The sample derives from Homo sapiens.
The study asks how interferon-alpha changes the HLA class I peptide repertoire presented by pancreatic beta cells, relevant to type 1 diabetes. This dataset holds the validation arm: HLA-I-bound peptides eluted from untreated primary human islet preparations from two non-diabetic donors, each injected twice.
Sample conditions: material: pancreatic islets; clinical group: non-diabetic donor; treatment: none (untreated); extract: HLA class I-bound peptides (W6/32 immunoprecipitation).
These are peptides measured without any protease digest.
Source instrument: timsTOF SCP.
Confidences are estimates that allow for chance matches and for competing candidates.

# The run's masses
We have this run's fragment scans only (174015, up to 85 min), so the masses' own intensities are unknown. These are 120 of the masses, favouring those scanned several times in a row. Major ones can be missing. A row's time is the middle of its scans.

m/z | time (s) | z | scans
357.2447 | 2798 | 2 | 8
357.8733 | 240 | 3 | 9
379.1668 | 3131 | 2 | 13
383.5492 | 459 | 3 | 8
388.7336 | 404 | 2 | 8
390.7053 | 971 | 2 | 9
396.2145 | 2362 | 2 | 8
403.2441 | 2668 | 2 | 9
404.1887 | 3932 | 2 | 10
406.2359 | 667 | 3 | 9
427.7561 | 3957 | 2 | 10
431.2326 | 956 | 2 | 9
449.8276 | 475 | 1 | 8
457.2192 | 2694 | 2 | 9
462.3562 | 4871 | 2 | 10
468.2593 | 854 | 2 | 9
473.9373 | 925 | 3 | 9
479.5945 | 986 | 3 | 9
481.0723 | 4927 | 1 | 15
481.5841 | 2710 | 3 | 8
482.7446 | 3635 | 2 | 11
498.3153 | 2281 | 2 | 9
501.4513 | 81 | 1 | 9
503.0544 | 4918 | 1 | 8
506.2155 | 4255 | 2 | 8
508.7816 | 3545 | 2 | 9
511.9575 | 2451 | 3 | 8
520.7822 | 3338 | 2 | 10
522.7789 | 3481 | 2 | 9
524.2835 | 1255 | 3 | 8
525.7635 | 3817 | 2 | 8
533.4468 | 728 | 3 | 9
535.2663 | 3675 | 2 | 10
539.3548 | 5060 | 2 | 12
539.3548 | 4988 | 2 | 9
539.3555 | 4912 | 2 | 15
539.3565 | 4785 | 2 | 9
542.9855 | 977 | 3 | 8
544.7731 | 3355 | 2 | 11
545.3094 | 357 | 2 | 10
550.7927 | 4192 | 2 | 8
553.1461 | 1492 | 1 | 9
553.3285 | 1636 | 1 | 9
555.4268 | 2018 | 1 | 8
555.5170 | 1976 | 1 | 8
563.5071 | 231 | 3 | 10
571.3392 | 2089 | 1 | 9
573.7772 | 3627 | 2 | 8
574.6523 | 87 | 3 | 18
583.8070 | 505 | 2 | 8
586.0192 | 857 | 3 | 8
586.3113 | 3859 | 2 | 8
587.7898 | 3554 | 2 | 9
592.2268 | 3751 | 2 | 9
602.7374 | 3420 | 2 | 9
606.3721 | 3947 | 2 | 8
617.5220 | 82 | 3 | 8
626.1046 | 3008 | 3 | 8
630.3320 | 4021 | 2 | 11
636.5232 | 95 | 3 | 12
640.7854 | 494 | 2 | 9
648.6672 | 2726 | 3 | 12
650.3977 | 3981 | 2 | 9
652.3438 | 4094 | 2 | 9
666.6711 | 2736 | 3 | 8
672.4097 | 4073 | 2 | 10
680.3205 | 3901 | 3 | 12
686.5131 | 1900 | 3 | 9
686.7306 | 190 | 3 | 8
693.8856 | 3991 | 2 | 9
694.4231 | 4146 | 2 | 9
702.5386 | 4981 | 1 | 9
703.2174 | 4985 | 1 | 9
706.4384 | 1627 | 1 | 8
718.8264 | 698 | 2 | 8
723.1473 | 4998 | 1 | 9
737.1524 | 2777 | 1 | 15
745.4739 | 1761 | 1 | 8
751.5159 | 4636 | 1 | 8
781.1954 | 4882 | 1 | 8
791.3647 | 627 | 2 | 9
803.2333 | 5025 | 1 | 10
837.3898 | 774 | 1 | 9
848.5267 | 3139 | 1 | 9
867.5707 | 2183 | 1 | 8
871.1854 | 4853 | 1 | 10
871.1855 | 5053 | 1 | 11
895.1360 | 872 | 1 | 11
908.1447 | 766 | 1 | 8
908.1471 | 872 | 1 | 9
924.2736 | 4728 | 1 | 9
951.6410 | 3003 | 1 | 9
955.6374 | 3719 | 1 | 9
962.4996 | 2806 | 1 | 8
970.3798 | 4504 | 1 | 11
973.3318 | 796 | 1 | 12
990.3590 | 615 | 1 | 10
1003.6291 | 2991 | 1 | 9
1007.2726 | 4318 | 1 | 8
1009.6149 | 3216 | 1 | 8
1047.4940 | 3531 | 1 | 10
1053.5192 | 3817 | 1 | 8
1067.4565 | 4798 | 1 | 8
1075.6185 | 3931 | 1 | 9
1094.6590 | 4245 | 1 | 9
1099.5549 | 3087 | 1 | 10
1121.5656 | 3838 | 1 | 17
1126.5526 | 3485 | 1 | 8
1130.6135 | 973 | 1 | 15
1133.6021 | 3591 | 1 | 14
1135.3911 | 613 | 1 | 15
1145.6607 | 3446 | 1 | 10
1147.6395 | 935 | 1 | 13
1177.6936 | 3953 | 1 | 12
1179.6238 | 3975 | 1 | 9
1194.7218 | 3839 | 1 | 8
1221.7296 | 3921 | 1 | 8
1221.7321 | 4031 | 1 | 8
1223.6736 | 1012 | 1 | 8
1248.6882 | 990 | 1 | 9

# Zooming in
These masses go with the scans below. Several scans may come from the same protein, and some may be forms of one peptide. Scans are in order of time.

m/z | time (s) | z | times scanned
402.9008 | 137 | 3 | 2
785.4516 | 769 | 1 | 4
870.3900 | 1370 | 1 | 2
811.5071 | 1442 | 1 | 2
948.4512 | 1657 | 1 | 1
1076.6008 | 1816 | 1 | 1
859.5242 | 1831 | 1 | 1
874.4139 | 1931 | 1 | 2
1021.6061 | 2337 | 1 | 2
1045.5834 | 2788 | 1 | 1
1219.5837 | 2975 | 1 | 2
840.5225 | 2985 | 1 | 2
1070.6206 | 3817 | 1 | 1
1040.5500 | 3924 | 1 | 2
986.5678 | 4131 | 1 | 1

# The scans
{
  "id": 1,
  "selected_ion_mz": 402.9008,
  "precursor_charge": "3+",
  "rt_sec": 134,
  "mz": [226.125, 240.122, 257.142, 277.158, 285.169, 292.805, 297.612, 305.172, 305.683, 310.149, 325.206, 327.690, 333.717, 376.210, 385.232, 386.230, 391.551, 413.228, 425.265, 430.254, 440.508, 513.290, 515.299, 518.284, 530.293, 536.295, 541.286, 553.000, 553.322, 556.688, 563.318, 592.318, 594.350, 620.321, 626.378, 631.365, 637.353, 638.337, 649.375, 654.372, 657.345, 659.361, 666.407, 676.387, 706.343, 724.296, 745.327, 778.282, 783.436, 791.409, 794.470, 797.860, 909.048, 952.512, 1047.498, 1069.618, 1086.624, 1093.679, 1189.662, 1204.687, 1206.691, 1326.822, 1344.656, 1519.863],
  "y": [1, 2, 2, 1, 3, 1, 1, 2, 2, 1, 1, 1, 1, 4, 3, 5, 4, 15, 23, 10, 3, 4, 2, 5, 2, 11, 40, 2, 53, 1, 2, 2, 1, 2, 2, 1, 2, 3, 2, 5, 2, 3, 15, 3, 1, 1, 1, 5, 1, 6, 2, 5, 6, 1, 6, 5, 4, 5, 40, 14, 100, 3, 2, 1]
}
Peak labels:
mz,ion
285.169,b2
327.690,b5^2
385.232,a3
413.228,b3
425.265,y3
513.290,a4
536.295,y4-17
541.286,b4
553.322,y4
626.378,a5
637.353,b5-17
649.375,y5-17
654.372,b5
666.407,y5
794.470,y6
1206.691,prec
First choice: RQQQLQHRL
Match probability: 65%
Runners-up: RQQQIQHRL - 35%
These differ only by I and L, which have the same mass.

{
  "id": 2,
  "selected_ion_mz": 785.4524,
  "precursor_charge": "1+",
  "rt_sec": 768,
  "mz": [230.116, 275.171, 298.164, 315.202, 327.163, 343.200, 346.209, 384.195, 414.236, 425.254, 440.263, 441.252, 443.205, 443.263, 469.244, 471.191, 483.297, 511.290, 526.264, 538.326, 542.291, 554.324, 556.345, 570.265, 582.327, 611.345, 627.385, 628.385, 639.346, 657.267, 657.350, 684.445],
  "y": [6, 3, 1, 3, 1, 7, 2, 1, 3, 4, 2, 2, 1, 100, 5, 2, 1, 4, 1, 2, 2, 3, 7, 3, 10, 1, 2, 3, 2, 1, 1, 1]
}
Peak labels:
mz,ion
230.116,b3
275.171,y3
315.202,a4
343.200,b4
346.209,y4
443.263,y5
483.297,a6
511.290,b6
554.324,a7
556.345,y6
582.327,b7
611.345,a8
627.385,y7
639.346,b8
First choice: SAAIPAAGK
Match probability: 99%
Runners-up: -

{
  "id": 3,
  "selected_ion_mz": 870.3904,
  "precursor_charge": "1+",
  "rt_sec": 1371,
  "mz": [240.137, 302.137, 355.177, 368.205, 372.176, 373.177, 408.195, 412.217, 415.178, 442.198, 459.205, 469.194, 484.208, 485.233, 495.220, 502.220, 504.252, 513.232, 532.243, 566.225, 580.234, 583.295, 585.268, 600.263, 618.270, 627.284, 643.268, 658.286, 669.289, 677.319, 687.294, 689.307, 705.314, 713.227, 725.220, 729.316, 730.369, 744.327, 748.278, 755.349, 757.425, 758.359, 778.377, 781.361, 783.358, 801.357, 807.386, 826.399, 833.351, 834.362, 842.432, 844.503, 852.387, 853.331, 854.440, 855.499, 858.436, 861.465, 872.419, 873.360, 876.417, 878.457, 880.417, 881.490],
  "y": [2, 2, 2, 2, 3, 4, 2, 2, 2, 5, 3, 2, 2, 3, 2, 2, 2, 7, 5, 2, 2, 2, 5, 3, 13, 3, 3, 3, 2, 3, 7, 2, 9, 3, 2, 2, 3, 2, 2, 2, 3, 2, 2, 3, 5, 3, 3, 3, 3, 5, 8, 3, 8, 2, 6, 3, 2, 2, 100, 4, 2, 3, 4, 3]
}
Peak labels:
mz,ion
355.177,b4-18
373.177,b4
442.198,b5-18
513.232,b6-18
585.268,y6
600.263,b7-18
618.270,b7
677.319,a8
687.294,b8-18
705.314,b8
783.358,y8
852.387,prec-18
First choice: SPTSSASSF
Match probability: 99%
Runners-up: -

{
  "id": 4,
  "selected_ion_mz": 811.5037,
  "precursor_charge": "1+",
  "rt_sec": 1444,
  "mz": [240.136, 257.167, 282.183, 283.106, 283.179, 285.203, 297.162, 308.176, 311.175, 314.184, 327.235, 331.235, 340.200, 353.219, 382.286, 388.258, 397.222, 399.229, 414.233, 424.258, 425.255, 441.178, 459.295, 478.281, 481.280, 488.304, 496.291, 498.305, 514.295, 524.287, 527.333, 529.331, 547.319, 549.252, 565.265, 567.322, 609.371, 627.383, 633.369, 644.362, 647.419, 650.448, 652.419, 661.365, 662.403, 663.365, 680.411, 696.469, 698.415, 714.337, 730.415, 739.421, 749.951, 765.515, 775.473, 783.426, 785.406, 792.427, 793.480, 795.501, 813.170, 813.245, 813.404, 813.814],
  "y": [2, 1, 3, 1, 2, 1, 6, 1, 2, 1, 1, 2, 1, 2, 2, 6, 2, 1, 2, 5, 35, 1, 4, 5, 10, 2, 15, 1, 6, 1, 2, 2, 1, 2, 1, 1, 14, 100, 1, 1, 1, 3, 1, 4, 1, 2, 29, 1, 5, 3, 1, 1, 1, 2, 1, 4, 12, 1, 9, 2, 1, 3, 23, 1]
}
Peak labels:
mz,ion
240.136,int PAA
282.183,b3
297.162,int PAAG
331.235,y3
353.219,b4
388.258,y4
424.258,b5
425.255,int PAAGK
459.295,y5
481.280,b6
496.291,int PAAGKA
609.371,b7
627.383,y7
652.419,a8
662.403,b8-18
680.411,b8
First choice: AIPAAGKAL
Match probability: 99%
Runners-up: -

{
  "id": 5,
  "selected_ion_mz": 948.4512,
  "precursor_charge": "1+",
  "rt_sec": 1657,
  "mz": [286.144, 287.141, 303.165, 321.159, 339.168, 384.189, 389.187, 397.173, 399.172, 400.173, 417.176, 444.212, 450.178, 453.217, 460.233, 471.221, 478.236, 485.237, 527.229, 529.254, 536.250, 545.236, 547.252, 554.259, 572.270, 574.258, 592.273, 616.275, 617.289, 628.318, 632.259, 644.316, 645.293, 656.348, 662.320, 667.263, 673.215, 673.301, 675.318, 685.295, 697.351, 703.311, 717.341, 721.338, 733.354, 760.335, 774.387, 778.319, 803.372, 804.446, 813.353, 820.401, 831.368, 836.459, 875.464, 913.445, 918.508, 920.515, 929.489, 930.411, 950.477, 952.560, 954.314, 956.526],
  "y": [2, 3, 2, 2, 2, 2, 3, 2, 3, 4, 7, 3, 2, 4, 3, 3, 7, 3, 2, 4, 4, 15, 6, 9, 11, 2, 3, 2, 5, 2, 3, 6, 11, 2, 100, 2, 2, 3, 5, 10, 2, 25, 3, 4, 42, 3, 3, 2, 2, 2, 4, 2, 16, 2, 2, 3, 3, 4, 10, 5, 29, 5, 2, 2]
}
Peak labels:
mz,ion
286.144,int PST
384.189,b4
417.176,int PSTM
471.221,b5
478.236,y4
545.236,int PSTMQ
547.252,y5-18
554.259,b6-18
572.270,b6
644.316,y6-18
645.293,y6-17
662.320,y6
675.318,a7
685.295,b7-18
703.311,b7
733.354,y7
803.372,a8
813.353,b8-18
831.368,b8
First choice: SQAPSTMQV
Match probability: 99%
Runners-up: -

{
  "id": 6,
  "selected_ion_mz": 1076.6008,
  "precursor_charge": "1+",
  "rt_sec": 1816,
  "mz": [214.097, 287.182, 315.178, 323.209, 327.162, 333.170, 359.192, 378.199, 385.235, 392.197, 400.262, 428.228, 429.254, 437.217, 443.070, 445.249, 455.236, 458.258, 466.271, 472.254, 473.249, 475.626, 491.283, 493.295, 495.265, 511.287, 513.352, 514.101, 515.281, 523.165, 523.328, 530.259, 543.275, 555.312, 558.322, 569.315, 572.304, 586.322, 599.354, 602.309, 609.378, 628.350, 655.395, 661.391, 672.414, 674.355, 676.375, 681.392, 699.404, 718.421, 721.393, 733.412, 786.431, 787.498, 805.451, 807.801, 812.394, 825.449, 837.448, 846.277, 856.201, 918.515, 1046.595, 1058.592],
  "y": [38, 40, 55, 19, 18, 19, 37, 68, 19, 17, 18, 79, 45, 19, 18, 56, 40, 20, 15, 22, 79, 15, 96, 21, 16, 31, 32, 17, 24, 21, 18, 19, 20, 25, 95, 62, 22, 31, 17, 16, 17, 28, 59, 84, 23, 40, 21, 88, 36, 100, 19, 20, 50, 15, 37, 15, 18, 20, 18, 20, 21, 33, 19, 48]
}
Peak labels:
mz,ion
359.192,b4
378.199,y4
455.236,b6-18
491.283,y5
558.322,a7
586.322,b7
661.391,y7
681.392,b8-18
699.404,b8
718.421,y8
786.431,b9
805.451,y9
918.515,y10
1058.592,prec-18
First choice: GTLSGGILSSGK
Match probability: 99%
Runners-up: -

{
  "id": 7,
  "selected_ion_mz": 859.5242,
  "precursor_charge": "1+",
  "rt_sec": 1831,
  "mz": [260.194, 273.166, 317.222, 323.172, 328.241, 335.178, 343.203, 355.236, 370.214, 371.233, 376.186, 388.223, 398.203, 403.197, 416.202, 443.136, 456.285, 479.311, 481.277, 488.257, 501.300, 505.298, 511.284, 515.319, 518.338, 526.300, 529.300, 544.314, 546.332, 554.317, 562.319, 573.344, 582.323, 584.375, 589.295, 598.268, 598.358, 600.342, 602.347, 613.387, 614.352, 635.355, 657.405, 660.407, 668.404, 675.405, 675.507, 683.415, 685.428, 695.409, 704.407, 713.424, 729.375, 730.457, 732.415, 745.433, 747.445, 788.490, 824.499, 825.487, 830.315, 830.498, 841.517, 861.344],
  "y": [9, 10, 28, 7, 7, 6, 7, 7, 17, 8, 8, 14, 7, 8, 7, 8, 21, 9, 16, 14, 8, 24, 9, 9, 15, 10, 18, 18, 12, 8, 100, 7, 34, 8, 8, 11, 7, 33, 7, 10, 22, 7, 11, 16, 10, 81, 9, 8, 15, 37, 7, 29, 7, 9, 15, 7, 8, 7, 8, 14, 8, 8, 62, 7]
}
Peak labels:
mz,ion
260.194,y2
317.222,y3
355.236,b4
456.285,b5
505.298,y5
544.314,y6-18
562.319,y6
582.323,b7-18
600.342,b7
657.405,y7-18
675.405,y7
685.428,a8
695.409,b8-18
713.424,b8
788.490,y8
841.517,prec-18
First choice: ALLGTSGLK
Match probability: 99%
Runners-up: -

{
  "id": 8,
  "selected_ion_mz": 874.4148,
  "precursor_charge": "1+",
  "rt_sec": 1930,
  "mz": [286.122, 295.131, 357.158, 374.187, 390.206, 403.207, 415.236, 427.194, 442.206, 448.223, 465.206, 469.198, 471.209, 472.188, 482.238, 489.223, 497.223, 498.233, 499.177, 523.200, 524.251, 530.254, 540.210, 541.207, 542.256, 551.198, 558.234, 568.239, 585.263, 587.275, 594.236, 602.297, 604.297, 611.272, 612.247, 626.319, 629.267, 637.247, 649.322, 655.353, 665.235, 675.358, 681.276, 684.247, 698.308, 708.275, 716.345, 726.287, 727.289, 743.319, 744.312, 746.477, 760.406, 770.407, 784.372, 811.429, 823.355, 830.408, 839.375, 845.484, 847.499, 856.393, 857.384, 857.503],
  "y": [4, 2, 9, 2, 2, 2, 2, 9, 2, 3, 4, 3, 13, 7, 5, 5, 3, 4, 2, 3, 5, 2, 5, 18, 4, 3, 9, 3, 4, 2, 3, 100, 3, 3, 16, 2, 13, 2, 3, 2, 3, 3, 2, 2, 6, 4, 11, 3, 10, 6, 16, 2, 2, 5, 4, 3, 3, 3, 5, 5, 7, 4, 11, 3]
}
Peak labels:
mz,ion
286.122,int PGM
357.158,int PGMA
427.194,b5
448.223,y4
471.209,int PGMAN
541.207,b6-17
558.234,b6
602.297,y6
612.247,b7-17
629.267,b7
716.345,y7
726.287,b8-17
743.319,b8
856.393,prec-18
857.384,prec-17
First choice: ASNPGMANL
Match probability: 99%
Runners-up: -

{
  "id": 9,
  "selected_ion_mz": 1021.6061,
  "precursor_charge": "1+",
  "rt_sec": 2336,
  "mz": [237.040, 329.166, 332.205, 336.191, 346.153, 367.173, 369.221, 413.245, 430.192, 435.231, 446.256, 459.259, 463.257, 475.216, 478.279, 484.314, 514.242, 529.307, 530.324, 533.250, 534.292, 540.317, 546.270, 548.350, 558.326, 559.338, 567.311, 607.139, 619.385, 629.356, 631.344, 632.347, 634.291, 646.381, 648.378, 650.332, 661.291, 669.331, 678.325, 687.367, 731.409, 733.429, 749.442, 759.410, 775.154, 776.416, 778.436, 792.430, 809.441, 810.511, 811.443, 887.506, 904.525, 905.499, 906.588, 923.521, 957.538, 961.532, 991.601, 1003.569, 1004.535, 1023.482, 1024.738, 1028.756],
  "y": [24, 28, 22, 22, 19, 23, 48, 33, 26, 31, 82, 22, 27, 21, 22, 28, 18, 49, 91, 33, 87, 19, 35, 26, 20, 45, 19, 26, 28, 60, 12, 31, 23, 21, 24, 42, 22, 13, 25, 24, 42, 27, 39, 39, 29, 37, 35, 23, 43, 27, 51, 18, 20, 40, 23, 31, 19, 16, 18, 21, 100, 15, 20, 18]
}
Peak labels:
mz,ion
435.231,int YSIA
446.256,y4
463.257,b4
558.326,b5-18
559.338,y5
629.356,b6-18
646.381,y6
776.416,b7
792.430,y7-17
809.441,y7
887.506,b8-17
904.525,b8
905.499,y8-17
1003.569,prec-18
1004.535,prec-17
First choice: VLYSIAEKV
Match probability: 99%
Runners-up: -

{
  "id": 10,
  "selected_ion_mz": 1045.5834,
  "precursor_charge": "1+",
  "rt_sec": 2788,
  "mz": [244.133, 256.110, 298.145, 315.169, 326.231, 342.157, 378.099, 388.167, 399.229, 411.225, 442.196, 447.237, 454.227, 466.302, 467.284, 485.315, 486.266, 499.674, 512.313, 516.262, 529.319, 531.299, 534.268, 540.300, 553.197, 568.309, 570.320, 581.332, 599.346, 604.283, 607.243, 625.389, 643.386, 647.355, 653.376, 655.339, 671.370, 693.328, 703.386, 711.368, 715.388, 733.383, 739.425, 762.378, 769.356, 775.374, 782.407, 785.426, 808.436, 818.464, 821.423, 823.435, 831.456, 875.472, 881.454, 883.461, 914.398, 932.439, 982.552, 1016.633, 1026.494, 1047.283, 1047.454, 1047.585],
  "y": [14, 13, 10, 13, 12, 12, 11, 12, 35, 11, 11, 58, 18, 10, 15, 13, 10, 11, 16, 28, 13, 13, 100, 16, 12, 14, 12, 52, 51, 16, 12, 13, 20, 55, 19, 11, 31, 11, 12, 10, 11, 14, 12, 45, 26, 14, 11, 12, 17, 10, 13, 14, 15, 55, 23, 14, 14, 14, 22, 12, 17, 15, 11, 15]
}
Peak labels:
mz,ion
388.167,int SWN
399.229,b4
447.237,y3
512.313,b5
516.262,y4-18
534.268,y4
581.332,b6-18
599.346,b6
647.355,y5
762.378,y6
785.426,b7
875.472,y7
881.454,b8-18
First choice: AVLDLSWNK
Match probability: 95%
Runners-up: -

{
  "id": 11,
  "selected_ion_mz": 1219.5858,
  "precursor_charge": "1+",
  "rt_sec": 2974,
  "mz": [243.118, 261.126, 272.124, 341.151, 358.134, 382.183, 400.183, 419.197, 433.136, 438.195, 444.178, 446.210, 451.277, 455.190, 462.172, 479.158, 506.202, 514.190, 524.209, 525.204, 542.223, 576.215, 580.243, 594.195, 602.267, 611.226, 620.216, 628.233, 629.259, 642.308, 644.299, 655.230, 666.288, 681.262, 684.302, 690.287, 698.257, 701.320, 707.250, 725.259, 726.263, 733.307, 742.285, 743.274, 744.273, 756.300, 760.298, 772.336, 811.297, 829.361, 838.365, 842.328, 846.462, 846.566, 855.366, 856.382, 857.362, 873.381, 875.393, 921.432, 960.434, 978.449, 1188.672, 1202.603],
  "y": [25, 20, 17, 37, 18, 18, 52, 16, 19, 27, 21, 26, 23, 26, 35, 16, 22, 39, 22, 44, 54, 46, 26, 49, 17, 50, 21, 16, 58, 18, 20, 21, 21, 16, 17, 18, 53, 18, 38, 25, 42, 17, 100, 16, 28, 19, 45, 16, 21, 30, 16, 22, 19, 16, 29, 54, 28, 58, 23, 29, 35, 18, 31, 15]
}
Peak labels:
mz,ion
272.124,a3
341.151,int PDQ
358.134,int DQN
419.197,int SMLS
446.210,int NSML
455.190,int PDQN
524.209,b5-18
525.204,b5-17
542.223,b5
629.259,b6
742.285,b7-18
743.274,b7-17
760.298,b7
855.366,b8-18
873.381,b8
First choice: SPDQNSMLSQL
Match probability: 99%
Runners-up: -

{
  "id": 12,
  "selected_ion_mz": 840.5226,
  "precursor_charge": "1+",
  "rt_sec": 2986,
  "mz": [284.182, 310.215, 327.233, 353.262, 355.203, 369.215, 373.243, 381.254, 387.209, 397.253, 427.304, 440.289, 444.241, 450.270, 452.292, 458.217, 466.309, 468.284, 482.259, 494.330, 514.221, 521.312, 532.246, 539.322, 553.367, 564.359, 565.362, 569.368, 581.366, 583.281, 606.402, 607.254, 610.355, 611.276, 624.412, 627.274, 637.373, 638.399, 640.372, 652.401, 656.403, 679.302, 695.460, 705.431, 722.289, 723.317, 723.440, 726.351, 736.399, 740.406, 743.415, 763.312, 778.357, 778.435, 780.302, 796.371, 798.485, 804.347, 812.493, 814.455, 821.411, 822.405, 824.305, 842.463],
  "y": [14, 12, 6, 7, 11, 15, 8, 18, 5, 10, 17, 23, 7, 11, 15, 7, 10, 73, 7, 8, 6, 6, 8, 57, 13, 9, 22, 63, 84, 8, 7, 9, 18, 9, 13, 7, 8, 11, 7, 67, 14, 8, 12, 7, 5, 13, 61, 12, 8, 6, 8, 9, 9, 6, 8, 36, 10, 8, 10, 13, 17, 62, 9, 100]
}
Peak labels:
mz,ion
310.215,int PVI
355.203,int ASPV
369.215,b4
373.243,y4
381.254,int PVIA
440.289,a5
450.270,b5-18
452.292,int PVIAA
468.284,b5
553.367,a6
569.368,y6
581.366,b6
624.412,a7
638.399,y7-18
652.401,b7
656.403,y7
705.431,b8-18
723.440,b8
First choice: IASPVIAAV
Match probability: 98%
Runners-up: -

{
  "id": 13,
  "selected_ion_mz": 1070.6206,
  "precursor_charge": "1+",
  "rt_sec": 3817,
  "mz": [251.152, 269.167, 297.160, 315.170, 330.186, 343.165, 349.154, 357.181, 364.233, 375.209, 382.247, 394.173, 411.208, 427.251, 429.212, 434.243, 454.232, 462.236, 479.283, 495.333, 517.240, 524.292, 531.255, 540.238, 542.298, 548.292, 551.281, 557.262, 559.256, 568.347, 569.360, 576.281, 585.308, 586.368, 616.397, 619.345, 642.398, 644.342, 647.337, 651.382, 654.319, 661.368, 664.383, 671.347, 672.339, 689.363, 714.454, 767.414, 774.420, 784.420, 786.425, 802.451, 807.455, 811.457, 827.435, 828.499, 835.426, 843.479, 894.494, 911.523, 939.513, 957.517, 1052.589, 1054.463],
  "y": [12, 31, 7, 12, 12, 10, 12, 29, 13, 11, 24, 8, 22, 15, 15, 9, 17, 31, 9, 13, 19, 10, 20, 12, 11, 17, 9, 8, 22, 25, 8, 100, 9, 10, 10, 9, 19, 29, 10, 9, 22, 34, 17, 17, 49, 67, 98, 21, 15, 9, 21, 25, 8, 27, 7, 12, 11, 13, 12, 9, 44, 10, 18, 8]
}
Peak labels:
mz,ion
251.152,y2-18
315.170,b3
349.154,int SNF
364.233,y3-18
375.209,int NFL
382.247,y3
429.212,b4
462.236,int LSNF
495.333,y4
548.292,a5
559.256,b5-17
576.281,b5
642.398,y5
661.368,a6
672.339,b6-17
689.363,b6
802.451,b7
843.479,y7
911.523,a8
939.513,b8
1052.589,prec-18
First choice: NLSNFLIHL
Match probability: 99%
Runners-up: -

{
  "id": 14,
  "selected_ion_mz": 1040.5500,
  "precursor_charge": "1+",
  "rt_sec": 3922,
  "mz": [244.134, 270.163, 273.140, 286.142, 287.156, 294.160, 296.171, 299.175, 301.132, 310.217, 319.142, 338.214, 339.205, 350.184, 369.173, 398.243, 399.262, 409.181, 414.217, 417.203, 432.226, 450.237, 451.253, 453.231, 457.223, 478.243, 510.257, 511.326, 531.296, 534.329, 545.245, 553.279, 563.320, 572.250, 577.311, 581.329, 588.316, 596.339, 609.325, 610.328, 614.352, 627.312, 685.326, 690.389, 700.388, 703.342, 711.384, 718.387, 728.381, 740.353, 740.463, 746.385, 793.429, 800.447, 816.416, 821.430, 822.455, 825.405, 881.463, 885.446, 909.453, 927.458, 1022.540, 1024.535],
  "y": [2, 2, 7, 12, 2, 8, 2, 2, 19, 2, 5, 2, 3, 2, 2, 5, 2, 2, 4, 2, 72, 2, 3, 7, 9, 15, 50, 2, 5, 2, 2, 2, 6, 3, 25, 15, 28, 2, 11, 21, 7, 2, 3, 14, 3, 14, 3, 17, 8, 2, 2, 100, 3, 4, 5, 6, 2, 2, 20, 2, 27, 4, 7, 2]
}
Peak labels:
mz,ion
273.140,int HY-28
286.142,int LDG
294.160,int GVH
301.132,int HY
310.217,a3
409.181,int DGVH
414.217,y3-18
432.226,y3
453.231,b4
457.223,int GVHY
510.257,b5
531.296,y4
581.329,a6
588.316,y5
609.325,b6
685.326,y6-18
703.342,y6
718.387,a7
728.381,b7-18
746.385,b7
881.463,a8
909.453,b8
1022.540,prec-18
First choice: [Gln->pyro-Glu]-QILDGVHYL
Match probability: 99%
Runners-up: -

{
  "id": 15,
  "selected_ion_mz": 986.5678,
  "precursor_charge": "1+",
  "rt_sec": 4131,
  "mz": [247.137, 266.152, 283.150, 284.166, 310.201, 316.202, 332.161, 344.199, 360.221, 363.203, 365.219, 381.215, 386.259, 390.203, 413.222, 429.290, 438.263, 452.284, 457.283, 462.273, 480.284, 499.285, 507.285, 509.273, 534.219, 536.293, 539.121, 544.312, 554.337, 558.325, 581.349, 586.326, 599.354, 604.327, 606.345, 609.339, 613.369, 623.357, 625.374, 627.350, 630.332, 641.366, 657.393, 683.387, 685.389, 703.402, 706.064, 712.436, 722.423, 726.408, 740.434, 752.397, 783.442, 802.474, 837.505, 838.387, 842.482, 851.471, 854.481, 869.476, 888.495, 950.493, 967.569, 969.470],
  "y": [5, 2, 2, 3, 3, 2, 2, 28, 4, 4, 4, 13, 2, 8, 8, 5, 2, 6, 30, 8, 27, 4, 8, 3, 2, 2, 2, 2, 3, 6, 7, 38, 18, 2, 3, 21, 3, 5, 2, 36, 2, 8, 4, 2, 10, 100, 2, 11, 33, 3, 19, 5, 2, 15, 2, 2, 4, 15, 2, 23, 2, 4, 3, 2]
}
Peak labels:
mz,ion
247.137,y2
284.166,b3
344.199,int PVF
360.221,y3
363.203,b4-18
381.215,b4
390.203,int FLE
452.284,a5
457.283,int PVFL
462.273,b5-18
480.284,b5
507.285,y4
586.326,int PVFLE
599.354,a6
606.345,y5
609.339,b6-18
627.350,b6
685.389,y6-18
703.402,y6
712.436,a7
722.423,b7-18
740.434,b7
802.474,y7
851.471,b8-18
869.476,b8
First choice: PSVPVFLEV
Match probability: 99%
Runners-up: -

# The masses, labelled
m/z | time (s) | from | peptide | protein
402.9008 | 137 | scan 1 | RQQQLQHRL (I or L uncertain) | EP300 (or a close relative)
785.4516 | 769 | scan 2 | SAAIPAAGK | SARG
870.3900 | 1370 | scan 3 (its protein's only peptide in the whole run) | SPTSSASSF | TPBG (rests on one peptide)
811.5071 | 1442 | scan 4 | AIPAAGKAL | SARG
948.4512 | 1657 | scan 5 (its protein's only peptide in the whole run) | SQAPSTMQV | SRF (rests on one peptide)
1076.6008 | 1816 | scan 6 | GTLSGGILSSGK | RNF19B
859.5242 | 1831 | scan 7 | ALLGTSGLK | DAPK3
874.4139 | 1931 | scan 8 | ASNPGMANL | EP300
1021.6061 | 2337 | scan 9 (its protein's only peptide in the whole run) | VLYSIAEKV | TXNL4A (rests on one peptide)
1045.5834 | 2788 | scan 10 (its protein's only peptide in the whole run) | AVLDLSWNK | PWP1 (rests on one peptide)
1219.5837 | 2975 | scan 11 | SPDQNSMLSQL | EP300
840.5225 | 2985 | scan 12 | IASPVIAAV | RNF19B
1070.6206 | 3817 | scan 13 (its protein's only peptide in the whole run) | NLSNFLIHL | YIPF1 (rests on one peptide)
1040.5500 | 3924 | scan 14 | [Gln->pyro-Glu]-QILDGVHYL | DAPK3
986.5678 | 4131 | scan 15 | PSVPVFLEV | BBS1

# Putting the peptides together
- Scans 1, 8 and 11: 3 peptides of Histone acetyltransferase p300 (EP300, Q09472). These scans cover residues 1814-1822 and 2366-2385 of its 2414 residues. 1 of the peptides could also come from a close relative.
- Scans 2 and 4: 2 peptides of Specifically androgen-regulated gene protein (SARG, Q9BW04). These scans cover residues 400-410 of its 601 residues.
- Scans 6 and 12: 2 peptides of E3 ubiquitin-protein ligase RNF19B (RNF19B, Q6ZMZ0). These scans cover residues 411-419 and 522-533 of its 732 residues.
- Scans 7 and 14: 2 peptides of Death-associated protein kinase 3 (DAPK3, O43293). These scans cover residues 122-130 and 402-410 of its 454 residues.